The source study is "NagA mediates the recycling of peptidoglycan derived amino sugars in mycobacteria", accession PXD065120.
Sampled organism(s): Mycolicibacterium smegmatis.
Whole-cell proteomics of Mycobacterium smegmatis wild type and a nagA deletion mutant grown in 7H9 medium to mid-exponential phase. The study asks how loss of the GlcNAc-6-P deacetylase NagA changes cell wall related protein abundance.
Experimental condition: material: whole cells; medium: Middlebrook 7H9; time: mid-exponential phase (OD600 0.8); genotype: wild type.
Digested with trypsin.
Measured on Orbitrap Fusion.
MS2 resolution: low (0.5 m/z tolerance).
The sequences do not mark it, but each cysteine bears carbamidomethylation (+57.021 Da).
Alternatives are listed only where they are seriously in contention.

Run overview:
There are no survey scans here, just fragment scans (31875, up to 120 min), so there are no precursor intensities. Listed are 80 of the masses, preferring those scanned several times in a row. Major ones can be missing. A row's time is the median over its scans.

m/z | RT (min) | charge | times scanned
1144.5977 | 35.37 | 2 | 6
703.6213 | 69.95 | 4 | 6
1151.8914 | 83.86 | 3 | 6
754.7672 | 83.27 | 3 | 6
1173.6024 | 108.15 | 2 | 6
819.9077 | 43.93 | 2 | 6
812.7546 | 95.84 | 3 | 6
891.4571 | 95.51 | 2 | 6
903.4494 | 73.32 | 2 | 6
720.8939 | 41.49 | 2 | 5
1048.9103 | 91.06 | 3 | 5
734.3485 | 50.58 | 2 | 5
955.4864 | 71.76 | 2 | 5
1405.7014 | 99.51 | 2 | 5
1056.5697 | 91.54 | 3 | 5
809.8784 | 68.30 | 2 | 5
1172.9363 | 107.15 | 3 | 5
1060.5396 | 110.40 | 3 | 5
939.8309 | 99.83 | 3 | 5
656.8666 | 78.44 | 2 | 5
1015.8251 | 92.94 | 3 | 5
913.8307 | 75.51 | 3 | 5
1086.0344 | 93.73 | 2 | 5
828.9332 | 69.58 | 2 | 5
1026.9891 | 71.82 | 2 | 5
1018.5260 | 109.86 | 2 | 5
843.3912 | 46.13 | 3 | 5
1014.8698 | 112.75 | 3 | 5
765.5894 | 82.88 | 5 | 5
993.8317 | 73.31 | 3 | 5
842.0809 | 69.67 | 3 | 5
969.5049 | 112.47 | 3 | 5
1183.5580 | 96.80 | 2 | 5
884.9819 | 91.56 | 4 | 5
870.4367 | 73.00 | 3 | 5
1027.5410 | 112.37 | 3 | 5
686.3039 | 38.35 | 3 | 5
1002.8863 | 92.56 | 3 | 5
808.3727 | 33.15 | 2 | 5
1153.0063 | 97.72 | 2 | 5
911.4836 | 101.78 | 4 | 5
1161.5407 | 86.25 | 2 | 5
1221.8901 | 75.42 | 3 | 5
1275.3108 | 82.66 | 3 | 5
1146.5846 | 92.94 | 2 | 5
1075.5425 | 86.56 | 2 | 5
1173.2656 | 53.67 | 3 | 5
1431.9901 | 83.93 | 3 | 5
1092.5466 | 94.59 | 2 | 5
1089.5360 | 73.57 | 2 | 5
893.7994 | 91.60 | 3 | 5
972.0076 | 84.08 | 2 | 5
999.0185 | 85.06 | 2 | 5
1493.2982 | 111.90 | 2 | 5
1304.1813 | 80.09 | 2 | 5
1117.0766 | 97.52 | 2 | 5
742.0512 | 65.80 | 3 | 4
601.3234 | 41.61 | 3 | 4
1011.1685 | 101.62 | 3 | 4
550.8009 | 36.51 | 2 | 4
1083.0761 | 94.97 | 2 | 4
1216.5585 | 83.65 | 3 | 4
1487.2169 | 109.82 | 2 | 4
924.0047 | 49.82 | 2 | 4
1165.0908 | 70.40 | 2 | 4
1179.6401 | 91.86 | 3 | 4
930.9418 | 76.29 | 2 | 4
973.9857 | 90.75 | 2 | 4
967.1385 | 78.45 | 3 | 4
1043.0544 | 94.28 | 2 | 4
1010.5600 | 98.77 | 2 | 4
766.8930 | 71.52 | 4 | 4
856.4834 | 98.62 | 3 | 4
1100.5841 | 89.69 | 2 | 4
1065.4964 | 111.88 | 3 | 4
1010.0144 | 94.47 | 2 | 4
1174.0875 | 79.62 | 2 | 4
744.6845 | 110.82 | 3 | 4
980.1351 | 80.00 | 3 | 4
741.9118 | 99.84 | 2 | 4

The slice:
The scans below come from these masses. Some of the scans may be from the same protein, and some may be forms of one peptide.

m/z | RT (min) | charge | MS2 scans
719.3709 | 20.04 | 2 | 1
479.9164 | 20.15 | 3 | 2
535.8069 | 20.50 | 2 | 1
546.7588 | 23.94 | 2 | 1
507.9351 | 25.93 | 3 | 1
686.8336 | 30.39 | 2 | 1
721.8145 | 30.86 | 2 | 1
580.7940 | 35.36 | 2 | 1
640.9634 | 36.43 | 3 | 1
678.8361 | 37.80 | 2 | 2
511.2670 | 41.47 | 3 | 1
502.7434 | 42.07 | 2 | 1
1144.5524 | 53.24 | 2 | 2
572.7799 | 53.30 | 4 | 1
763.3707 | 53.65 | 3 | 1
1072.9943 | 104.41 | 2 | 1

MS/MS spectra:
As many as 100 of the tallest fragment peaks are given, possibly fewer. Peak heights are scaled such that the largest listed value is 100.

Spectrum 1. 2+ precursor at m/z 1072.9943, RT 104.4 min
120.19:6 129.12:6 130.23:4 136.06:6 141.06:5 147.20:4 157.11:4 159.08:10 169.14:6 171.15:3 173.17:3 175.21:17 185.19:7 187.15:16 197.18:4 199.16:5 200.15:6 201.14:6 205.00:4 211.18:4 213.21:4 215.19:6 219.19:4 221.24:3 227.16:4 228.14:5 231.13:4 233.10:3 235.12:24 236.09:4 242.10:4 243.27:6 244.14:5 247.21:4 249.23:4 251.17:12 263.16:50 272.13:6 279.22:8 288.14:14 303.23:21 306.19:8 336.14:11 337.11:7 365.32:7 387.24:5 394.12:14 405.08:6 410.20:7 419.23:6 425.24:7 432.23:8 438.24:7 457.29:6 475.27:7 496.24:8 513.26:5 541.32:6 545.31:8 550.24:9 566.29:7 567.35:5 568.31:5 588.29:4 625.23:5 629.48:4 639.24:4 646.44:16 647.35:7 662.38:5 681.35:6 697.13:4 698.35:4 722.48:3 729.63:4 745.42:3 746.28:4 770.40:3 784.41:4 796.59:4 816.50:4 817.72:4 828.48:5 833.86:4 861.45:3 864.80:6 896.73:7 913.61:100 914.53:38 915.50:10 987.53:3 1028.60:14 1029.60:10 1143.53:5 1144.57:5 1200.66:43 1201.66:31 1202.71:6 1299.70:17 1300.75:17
Identified fragments:
- 175.21: y1
- 303.23: y3
- 432.23: y4
- 545.31: y5
- 646.44: y6
- 745.42: y7
- 816.50: y8
- 913.61: y9
- 1028.60: y10
- 1143.53: y11
- 1200.66: y12
- 1299.70: y13
- 263.16: b2
- 394.12: b3
- 541.32: b4
- 629.48: y6-17
- 681.35: b6-18
- 828.48: b7-18
- 235.12: a2
- 513.26: a4
- 120.19: immonium F
- 647.35: y6 13C
- 914.53: y9 13C
- 1029.60: y10 13C
- 1201.66: y12 13C
- 1300.75: y13 13C
Suggested sequence: MMMFGTFVGDDPAVTLEGAR, 0.99

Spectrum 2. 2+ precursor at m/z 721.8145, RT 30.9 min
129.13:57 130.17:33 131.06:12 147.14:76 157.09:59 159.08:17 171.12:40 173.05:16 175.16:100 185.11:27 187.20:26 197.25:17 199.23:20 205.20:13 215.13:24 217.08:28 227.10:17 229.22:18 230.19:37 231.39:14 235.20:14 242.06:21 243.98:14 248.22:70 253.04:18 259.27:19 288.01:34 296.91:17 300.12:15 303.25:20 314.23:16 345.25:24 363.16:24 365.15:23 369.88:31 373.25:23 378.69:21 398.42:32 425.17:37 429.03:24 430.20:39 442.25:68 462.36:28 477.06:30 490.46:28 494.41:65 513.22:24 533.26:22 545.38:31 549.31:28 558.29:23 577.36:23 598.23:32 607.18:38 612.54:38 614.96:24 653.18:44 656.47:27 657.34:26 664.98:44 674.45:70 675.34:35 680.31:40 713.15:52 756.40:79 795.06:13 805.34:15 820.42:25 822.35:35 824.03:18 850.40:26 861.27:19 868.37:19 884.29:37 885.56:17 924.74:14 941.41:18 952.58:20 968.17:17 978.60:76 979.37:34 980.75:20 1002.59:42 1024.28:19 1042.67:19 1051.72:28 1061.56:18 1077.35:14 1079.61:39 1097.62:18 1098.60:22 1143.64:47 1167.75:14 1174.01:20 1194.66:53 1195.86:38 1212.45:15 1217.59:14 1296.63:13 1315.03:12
Identified fragments:
- 175.16: y1
- 494.41: y4
- 756.40: y6
- 378.69: y6^2
- 884.29: y7
- 1042.67: y9
- 1143.64: y10
- 185.11: b2
- 300.12: b3
- 373.25: a4
- 157.09: a2 or y1-18
- 713.15: precursor-18^2
Suggested sequence: IADTGTQFDGM[+15.9949]DR, 0.99

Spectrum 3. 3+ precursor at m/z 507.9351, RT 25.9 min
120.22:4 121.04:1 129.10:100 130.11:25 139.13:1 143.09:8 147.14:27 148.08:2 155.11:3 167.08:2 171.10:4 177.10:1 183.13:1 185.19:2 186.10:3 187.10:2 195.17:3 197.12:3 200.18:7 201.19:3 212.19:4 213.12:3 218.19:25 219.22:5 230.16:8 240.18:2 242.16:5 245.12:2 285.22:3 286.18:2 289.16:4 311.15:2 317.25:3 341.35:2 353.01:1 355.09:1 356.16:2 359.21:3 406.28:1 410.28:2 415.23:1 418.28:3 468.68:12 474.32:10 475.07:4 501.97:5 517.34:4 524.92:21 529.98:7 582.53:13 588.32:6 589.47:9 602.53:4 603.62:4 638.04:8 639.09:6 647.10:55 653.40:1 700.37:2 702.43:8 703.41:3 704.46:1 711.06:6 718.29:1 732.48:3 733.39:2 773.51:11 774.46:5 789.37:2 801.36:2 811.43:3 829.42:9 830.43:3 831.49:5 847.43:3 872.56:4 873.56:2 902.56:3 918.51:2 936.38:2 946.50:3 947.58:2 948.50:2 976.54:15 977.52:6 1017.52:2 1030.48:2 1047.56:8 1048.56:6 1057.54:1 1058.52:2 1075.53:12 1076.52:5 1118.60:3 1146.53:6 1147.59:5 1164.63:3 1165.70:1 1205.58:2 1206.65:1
Identified fragments:
- 147.14: y1
- 218.19: y2
- 317.25: y3
- 524.92: y9^2
- 582.53: y10^2
- 647.10: y11^2
- 711.06: y12^2
- 230.16: b2
- 359.21: b3
- 474.32: b4
- 1058.52: b9
- 1205.58: b10
- 129.10: y1-18
- 200.18: y2-18
- 918.51: y8-17
- 212.19: b2-18
- 120.22: immonium F
- 1206.65: b10 13C
Suggested sequence: TKEDLGREEFVAK, 0.99

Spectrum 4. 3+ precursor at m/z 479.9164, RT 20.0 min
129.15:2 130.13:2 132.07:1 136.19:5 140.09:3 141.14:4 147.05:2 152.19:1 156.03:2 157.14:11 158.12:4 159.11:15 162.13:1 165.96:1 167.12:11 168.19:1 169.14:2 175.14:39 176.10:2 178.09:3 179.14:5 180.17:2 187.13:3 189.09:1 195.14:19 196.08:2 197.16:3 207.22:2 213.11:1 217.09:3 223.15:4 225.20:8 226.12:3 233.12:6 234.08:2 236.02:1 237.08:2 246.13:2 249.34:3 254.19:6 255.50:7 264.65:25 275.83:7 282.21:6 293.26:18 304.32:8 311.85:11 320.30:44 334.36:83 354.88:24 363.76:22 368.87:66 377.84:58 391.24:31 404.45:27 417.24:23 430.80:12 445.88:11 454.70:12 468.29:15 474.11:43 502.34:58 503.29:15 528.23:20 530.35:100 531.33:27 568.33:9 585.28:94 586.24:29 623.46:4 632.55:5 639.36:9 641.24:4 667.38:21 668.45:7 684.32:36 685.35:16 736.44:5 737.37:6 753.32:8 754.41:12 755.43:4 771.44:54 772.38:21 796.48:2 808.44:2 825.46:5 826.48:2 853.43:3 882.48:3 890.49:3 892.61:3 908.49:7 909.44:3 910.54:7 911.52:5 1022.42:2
Identified fragments:
- 175.14: y1
- 391.24: y3
- 528.23: y4
- 264.65: y4^2
- 585.28: y5
- 293.26: y5^2
- 684.32: y6
- 771.44: y7
- 908.49: y8
- 454.70: y8^2
- 641.24: y11^2
- 254.19: b2
- 417.24: b3
- 530.35: b4
- 667.38: b5
- 334.36: b5^2
- 754.41: b6
- 377.84: b6^2
- 853.43: b7
- 910.54: b8
- 157.14: y1-18
- 445.88: y8-18^2
- 736.44: b6-18
- 737.37: b6-17
- 368.87: b6-18^2
- 129.15: a1
- 639.36: a5
- 502.34: a4 or y9-18^2
- 474.11: precursor-18^3
- 136.19: immonium Y
- 531.33: b4 13C
- 586.24: y5 13C
- 668.45: b5 13C
- 685.35: y6 13C
- 755.43: b6 13C
- 772.38: y7 13C
- 909.44: y8 13C
- 911.52: b8 13C
Suggested sequence: RPYLHSVGHSER, 0.99

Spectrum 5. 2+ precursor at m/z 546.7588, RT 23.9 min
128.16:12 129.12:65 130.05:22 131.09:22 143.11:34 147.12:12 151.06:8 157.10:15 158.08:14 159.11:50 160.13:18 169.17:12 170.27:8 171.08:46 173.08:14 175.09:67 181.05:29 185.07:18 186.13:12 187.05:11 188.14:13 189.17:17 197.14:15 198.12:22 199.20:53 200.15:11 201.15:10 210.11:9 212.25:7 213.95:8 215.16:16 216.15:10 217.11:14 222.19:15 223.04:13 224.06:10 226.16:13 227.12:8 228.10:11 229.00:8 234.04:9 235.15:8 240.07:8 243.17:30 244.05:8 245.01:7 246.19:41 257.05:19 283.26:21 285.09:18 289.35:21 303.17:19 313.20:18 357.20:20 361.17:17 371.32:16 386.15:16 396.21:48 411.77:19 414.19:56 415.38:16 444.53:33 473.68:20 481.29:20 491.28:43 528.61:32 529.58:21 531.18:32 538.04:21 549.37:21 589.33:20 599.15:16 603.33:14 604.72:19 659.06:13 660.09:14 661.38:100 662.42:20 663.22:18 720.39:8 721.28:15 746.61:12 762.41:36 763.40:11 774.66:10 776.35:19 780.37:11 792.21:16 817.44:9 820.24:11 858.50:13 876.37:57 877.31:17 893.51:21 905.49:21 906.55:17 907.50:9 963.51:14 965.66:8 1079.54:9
Identified fragments:
- 175.09: y1
- 491.28: y4
- 661.38: y6
- 762.41: y7
- 876.37: y9
- 963.51: y10
- 217.11: b2
- 157.10: y1-18
- 313.20: b4-18
- 414.19: b5-18
- 189.17: a2
- 246.19: a3
- 303.17: a4
- 538.04: precursor-18^2
- 415.38: b5-18 13C
- 662.42: y6 13C
- 763.40: y7 13C
- 877.31: y9 13C
Suggested sequence: ESGGTIGGQMR, 0.99

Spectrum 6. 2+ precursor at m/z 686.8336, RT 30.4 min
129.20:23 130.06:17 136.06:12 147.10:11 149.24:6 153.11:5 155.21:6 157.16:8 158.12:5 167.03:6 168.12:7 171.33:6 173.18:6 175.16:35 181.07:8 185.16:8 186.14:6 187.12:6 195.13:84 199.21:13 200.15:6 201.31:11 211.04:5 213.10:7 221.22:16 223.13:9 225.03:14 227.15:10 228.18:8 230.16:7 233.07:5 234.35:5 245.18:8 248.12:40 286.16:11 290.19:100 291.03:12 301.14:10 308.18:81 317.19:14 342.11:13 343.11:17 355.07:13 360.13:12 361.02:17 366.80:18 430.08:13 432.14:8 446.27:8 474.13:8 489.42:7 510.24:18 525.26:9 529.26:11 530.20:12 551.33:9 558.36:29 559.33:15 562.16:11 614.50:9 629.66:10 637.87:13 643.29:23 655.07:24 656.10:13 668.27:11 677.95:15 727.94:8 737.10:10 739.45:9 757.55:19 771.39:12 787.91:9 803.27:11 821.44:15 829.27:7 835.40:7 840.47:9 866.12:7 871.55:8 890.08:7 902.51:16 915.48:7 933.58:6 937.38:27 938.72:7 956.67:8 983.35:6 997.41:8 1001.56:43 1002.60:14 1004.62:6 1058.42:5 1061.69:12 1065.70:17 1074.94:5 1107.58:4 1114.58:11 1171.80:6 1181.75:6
Identified fragments:
- 147.10: y1
- 248.12: y2
- 510.24: y4
- 821.44: y7
- 195.13: b2
- 308.18: b3
- 129.20: y1-18
- 230.16: y2-18
- 290.19: b3-18
- 1107.58: b10-18
- 167.03: a2
- 677.95: precursor-18^2
Suggested sequence: HGLPM[+15.9949]PTIM[+15.9949]DTK, 0.99

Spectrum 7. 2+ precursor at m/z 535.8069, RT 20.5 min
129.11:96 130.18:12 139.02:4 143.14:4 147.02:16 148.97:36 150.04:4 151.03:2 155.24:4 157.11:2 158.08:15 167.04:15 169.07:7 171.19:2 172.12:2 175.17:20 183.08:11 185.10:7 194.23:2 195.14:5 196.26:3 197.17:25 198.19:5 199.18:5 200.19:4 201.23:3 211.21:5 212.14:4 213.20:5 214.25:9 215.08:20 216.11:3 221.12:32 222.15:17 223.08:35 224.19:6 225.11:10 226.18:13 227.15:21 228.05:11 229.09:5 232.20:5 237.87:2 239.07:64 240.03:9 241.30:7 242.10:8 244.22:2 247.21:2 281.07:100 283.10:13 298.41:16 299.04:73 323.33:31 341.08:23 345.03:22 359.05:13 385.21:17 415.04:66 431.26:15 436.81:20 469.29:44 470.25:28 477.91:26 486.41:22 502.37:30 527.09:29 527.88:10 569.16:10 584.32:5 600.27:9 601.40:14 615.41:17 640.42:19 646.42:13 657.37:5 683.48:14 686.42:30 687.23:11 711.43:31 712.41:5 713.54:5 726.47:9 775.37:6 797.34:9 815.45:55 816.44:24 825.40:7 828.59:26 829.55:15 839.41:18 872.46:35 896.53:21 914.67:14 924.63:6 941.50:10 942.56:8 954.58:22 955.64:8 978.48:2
Identified fragments:
- 175.17: y1
- 232.20: y2
- 431.26: y4
- 502.37: y5
- 615.41: y6
- 686.42: y7
- 815.45: y8
- 486.41: y9^2
- 385.21: b3
- 569.16: b5
- 640.42: b6
- 711.43: b7
- 839.41: b8
- 896.53: b9
- 157.11: y1-18
- 158.08: y1-17
- 215.08: y2-17
- 239.07: b2-17
- 527.09: precursor-18^2
- 687.23: y7 13C
- 712.41: b7 13C
- 816.44: y8 13C
Suggested sequence: VREALAAQGR, 0.99

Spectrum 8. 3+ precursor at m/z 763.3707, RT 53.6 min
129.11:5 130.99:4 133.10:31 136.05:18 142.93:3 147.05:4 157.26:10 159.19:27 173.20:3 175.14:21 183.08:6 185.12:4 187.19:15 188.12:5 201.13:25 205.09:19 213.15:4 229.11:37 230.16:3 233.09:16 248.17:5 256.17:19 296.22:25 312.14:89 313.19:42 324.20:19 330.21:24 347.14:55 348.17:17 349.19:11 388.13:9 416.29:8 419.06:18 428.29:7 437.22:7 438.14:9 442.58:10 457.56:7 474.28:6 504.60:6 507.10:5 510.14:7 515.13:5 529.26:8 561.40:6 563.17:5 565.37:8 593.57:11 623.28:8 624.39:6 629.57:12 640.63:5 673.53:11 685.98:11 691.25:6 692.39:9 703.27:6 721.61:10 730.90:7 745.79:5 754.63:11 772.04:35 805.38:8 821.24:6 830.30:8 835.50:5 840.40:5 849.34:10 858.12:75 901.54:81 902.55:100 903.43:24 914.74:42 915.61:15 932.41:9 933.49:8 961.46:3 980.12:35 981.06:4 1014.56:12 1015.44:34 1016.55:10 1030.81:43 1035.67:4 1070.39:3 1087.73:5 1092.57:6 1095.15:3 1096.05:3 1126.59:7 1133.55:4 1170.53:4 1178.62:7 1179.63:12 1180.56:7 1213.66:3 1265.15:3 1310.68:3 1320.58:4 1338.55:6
Identified fragments:
- 175.14: y1
- 623.28: y4
- 629.57: y10^2
- 685.98: y11^2
- 721.61: y12^2
- 772.04: y13^2
- 858.12: y15^2
- 914.74: y16^2
- 980.12: y17^2
- 1030.81: y18^2
- 1095.15: y19^2
- 229.11: b2
- 330.21: b3
- 1338.55: b13
- 932.41: y7-18
- 201.13: a2
- 312.14: b3-18 or y4^2
- 136.05: immonium Y
Suggested sequence: VETMLGDTAIAVHPDDERYR, 0.99

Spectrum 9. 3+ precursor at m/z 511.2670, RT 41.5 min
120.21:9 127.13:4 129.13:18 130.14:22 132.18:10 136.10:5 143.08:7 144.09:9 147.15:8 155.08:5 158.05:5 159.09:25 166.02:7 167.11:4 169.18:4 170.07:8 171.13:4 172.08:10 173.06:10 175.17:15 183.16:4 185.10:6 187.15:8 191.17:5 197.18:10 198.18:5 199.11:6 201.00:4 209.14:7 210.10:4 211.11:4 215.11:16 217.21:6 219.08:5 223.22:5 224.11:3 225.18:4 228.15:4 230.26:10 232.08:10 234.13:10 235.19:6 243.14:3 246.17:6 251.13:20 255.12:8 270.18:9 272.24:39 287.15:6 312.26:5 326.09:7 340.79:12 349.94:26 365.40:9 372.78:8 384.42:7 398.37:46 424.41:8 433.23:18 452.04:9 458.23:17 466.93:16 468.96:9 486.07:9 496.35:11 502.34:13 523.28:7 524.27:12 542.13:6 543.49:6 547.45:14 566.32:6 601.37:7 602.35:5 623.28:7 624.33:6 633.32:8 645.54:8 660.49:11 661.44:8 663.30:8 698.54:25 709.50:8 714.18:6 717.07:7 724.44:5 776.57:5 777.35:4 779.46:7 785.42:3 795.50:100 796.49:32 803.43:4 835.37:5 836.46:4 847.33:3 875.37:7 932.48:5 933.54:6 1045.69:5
Identified fragments:
- 175.17: y1
- 272.24: y2
- 601.37: y5
- 698.54: y6
- 795.50: y7
- 398.37: y7^2
- 932.48: y8
- 466.93: y8^2
- 1045.69: y9
- 172.08: b2
- 287.15: b3
- 566.32: b11^2
- 496.35: y4-18
- 155.08: b2-17
- 270.18: b3-17
- 144.09: a2
- 796.49: y7 13C
Suggested sequence: NGDTVIHPPSLEPR, 0.99

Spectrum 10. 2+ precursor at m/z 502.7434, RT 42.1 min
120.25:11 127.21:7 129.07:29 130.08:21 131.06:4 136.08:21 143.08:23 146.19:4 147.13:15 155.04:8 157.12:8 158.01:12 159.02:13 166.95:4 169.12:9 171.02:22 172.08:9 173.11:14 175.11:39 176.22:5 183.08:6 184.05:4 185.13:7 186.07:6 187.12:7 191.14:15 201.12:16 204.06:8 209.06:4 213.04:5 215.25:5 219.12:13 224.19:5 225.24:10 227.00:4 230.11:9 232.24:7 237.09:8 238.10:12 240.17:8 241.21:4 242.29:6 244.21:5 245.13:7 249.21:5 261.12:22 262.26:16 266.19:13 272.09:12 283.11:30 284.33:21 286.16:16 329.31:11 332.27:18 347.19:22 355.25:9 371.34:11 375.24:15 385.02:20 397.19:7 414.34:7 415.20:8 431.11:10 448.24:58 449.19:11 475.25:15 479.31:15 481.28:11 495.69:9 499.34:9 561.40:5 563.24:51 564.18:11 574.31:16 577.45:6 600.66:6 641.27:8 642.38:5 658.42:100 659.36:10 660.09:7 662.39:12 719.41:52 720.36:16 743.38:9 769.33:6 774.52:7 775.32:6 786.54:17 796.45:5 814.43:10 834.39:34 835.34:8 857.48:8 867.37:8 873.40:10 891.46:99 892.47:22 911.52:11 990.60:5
Identified fragments:
- 175.11: y1
- 448.24: y3
- 563.24: y4
- 662.39: y5
- 719.41: y6
- 834.39: y7
- 891.46: y8
- 171.02: b2
- 286.16: b3
- 743.38: b7
- 157.12: y1-18
- 244.21: y2-18
- 245.13: y2-17
- 873.40: y8-18
- 143.08: a2
- 159.02: immonium W
- 449.19: y3 13C
- 564.18: y4 13C
- 720.36: y6 13C
- 835.34: y7 13C
- 892.47: y8 13C
Suggested sequence: LGDGVDWSR, 0.99

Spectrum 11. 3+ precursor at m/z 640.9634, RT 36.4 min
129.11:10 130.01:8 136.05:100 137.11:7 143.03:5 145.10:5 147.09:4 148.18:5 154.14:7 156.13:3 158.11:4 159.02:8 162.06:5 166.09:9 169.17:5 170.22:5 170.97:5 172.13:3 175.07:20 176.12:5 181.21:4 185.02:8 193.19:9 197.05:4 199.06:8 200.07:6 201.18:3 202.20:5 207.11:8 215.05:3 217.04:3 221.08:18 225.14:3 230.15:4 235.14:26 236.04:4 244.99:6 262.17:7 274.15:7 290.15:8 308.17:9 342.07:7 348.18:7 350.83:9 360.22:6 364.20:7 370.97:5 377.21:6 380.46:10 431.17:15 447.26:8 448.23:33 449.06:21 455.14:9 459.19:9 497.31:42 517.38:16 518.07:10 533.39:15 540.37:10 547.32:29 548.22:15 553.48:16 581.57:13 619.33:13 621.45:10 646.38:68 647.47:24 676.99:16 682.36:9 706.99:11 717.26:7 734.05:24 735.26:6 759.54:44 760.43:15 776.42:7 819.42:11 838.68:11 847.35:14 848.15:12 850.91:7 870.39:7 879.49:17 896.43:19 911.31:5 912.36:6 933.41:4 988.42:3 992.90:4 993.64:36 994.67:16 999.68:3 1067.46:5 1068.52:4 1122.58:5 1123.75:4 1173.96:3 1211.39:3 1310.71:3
Identified fragments:
- 175.07: y1
- 377.21: y3
- 448.23: y4
- 547.32: y5
- 274.15: y5^2
- 646.38: y6
- 759.54: y7
- 380.46: y7^2
- 896.43: y8
- 993.64: y9
- 497.31: y9^2
- 1122.58: y10
- 619.33: y11^2
- 676.99: y12^2
- 734.05: y13^2
- 850.91: y15^2
- 221.08: b2
- 308.17: b3
- 455.14: b4
- 581.57: b10^2
- 158.11: y1-17
- 360.22: y3-17
- 431.17: y4-17
- 290.15: b3-18
- 911.31: b8-17
- 879.49: y16^2 or y8-17
- 136.05: immonium Y
- 647.47: y6 13C
- 760.43: y7 13C
- 994.67: y9 13C
- 1123.75: y10 13C
Suggested sequence: YGSM[+15.9949]NDDEPHIVVATTR, 0.99

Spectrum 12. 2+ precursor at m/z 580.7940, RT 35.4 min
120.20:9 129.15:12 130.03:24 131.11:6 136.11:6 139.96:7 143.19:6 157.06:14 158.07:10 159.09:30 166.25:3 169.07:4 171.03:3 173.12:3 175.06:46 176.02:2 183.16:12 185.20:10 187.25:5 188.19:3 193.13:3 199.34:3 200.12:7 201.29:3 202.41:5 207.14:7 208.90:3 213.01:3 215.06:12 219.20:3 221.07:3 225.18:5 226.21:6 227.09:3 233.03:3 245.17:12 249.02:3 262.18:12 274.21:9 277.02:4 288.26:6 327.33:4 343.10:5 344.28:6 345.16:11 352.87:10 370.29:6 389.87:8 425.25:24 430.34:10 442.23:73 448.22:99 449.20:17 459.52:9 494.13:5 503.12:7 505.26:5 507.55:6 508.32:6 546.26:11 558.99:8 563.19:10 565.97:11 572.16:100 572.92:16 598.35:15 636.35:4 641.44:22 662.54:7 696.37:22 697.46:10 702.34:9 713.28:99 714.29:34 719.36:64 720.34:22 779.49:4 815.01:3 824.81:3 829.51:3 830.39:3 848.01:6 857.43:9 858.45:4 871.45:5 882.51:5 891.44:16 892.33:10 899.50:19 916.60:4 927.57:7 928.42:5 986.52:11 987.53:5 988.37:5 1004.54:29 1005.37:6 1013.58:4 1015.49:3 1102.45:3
Compared with scan 10, this peptide measures about 156.10 Da heavier. Shared peaks include scan 10's y1, y3, y4, y6 and y8. Shifted by that mass: scan 10's b2 to 327.33 (b3 here), b3 to 442.23 (b4 here), b7 to 899.50 (b8 here).
Identified fragments:
- 175.06: y1
- 262.18: y2
- 448.22: y3
- 563.19: y4
- 719.36: y6
- 891.44: y8
- 1004.54: y9
- 327.33: b3
- 442.23: b4
- 598.35: b6
- 713.28: b7
- 899.50: b8
- 986.52: b9
- 157.06: y1-18
- 245.17: y2-17
- 546.26: y4-17
- 702.34: y6-17
- 425.25: b4-17
- 696.37: b7-17
- 882.51: b8-17
- 129.15: a1
- 871.45: a8
- 572.16: precursor-18^2
- 159.09: immonium W
- 449.20: y3 13C
- 697.46: b7-17 13C
- 714.29: b7 13C
- 720.34: y6 13C
- 892.33: y8 13C
- 1005.37: y9 13C
Suggested sequence: RLGDGVDWSR, 0.99

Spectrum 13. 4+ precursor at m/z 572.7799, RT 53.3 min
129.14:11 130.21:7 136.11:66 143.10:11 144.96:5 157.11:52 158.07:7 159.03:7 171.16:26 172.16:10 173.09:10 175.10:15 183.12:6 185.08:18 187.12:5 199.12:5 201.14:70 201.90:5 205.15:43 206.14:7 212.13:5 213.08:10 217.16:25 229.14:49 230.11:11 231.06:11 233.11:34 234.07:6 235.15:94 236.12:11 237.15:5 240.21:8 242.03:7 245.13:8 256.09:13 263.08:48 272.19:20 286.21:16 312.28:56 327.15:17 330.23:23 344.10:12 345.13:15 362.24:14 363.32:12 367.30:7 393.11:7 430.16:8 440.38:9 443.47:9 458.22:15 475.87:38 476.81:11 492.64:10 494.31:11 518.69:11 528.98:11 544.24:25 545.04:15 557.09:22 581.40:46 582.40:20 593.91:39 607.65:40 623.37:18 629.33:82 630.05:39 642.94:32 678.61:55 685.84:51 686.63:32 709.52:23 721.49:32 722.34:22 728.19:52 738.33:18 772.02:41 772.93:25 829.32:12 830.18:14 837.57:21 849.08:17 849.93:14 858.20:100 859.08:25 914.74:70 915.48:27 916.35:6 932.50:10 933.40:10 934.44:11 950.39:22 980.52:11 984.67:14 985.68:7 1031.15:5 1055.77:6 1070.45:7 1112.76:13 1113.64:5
The same neutral mass as scan 8, in a different charge state and at about the same time. Recurring here: that scan's y1, y4, y10^2, y11^2, y12^2, y13^2, y15^2 and y16^2.
Identified fragments:
- 175.10: y1
- 494.31: y3
- 623.37: y4
- 738.33: y5
- 950.39: y7
- 475.87: y7^2
- 544.24: y8^2
- 593.91: y9^2
- 629.33: y10^2
- 685.84: y11^2
- 721.49: y12^2
- 772.02: y13^2
- 858.20: y15^2
- 914.74: y16^2
- 229.14: b2
- 330.23: b3
- 157.11: y1-18
- 932.50: y7-18
- 933.40: y7-17
- 1070.45: y8-17
- 709.52: b14-18^2
- 201.14: a2
- 312.28: y4^2 or b3-18
- 829.32: y14^2 or b8-18
- 136.11: immonium Y
Suggested sequence: VETMLGDTAIAVHPDDERYR, 0.99

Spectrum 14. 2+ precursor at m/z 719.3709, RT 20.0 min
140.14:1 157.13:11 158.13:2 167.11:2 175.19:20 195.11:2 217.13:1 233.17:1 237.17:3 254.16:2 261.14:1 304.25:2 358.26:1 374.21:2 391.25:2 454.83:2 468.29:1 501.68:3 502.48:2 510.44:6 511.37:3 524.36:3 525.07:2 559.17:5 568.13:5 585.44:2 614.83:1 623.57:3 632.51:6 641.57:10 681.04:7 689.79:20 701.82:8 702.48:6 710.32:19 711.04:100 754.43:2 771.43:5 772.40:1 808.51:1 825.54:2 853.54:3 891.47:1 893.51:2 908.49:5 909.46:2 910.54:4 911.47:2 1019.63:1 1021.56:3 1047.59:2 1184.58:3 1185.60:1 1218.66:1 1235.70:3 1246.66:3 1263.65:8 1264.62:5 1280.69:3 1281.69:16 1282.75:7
Same neutral mass as scan 4, at another charge and at about the same time. The peaks in common include scan 4's b7, b8, y1, y3, y5, y7, y8 and y11^2.
Identified fragments:
- 175.19: y1
- 304.25: y2
- 391.25: y3
- 585.44: y5
- 771.43: y7
- 908.49: y8
- 1021.56: y9
- 1184.58: y10
- 1281.69: y11
- 641.57: y11^2
- 853.54: b7
- 910.54: b8
- 1047.59: b9
- 524.36: b9^2
- 1263.65: b11
- 157.13: y1-18
- 374.21: y3-17
- 510.44: y4-18
- 237.17: b2-17
- 1246.66: b11-17
- 825.54: a7
- 1235.70: a11
- 710.32: precursor-18^2
- 772.40: y7 13C
- 909.46: y8 13C
- 911.47: b8 13C
- 1185.60: y10 13C
- 1282.75: y11 13C
Suggested sequence: RPYLHSVGHSER, 0.99

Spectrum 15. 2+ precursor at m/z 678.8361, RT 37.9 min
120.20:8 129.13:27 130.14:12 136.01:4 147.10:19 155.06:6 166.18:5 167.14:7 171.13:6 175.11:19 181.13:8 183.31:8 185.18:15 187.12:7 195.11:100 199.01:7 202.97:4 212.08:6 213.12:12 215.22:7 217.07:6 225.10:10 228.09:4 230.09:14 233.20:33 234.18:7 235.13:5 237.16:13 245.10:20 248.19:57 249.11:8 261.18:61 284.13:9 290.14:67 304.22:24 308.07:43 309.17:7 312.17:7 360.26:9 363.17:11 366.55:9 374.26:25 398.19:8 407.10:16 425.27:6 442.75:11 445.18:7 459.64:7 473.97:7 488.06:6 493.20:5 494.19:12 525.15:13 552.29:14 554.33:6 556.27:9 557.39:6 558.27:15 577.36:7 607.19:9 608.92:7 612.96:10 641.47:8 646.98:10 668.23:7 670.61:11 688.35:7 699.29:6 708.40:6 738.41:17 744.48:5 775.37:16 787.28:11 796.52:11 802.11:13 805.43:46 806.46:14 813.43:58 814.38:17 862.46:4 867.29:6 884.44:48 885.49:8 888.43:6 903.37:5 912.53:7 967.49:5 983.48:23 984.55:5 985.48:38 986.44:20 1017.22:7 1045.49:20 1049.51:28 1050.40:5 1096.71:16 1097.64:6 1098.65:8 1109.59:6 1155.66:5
Against scan 6, the neutral mass is about 16.00 Da lighter. Shared peaks include scan 6's b2, b3, y1 and y2. Moved by the same mass: scan 6's y4 to 494.19, y7 to 805.43.
Identified fragments:
- 147.10: y1
- 248.19: y2
- 363.17: y3
- 494.19: y4
- 607.19: y5
- 708.40: y6
- 805.43: y7
- 1049.51: y9
- 195.11: b2
- 308.07: b3
- 552.29: b5
- 1109.59: b10
- 129.13: y1-18
- 290.14: b3-18
- 167.14: a2
- 806.46: y7 13C
- 1050.40: y9 13C
Suggested sequence: HGLPM[+15.9949]PTIMDTK, 0.99

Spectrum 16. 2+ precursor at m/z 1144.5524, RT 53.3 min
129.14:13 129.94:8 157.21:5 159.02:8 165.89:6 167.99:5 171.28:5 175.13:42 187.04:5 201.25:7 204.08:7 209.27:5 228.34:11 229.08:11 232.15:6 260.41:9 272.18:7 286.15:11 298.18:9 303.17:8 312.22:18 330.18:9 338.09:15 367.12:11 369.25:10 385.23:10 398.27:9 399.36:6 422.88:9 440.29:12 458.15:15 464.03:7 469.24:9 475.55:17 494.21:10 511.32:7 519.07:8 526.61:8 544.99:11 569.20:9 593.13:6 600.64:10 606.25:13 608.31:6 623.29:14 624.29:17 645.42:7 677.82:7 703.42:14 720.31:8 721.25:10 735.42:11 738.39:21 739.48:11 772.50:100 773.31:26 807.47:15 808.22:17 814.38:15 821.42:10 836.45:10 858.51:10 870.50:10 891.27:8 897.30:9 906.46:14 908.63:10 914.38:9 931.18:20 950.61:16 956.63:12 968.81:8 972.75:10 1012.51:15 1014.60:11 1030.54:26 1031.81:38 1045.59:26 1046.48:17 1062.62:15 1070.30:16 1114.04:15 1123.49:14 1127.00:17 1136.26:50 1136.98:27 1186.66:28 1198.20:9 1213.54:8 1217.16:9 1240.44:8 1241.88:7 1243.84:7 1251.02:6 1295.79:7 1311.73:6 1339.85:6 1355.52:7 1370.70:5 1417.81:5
Same neutral mass as scan 8, at another charge and at about the same time. Shared peaks include scan 8's b2, b3, y1, y4 and y18^2.
Identified fragments:
- 175.13: y1
- 338.09: y2
- 494.21: y3
- 623.29: y4
- 738.39: y5
- 950.61: y7
- 1186.66: y9
- 1370.70: y11
- 1030.54: y18^2
- 229.08: b2
- 330.18: b3
- 1031.81: b10
- 157.21: y1-18
- 836.45: y6-17
- 312.22: b3-18
- 1417.81: b14-18
- 201.25: a2
- 739.48: y5 13C
Suggested sequence: VETMLGDTAIAVHPDDERYR, 0.99

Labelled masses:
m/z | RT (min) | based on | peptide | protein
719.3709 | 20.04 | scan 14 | RPYLHSVGHSER | valS
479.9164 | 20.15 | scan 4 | RPYLHSVGHSER | valS
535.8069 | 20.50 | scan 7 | VREALAAQGR | valS
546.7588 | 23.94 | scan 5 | ESGGTIGGQMR | valS
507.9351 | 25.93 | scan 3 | TKEDLGREEFVAK | valS
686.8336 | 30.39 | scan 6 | HGLPM[+15.9949]PTIM[+15.9949]DTK | valS
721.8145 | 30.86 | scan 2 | IADTGTQFDGM[+15.9949]DR | valS
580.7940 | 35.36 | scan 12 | RLGDGVDWSR | valS
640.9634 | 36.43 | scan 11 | YGSM[+15.9949]NDDEPHIVVATTR | valS
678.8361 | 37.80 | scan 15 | HGLPM[+15.9949]PTIMDTK | valS
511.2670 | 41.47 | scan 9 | NGDTVIHPPSLEPR | valS
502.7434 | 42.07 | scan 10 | LGDGVDWSR | valS
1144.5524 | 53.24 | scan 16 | VETMLGDTAIAVHPDDERYR | valS
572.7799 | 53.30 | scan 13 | VETMLGDTAIAVHPDDERYR | valS
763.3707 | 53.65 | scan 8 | VETMLGDTAIAVHPDDERYR | valS
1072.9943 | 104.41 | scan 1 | MMMFGTFVGDDPAVTLEGAR | valS

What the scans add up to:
- Scans 1, 2, 3, 4, 5, 6, 7, 8, 9, 10, 11, 12, 13, 14, 15 and 16: 12 peptides of Valine--tRNA ligase (valS, I7G5N8). These scans cover residues 111-123, 130-150, 212-248, 298-309, 312-324, 331-340, 346-357, 387-400 and 499-518 of its 872 residues.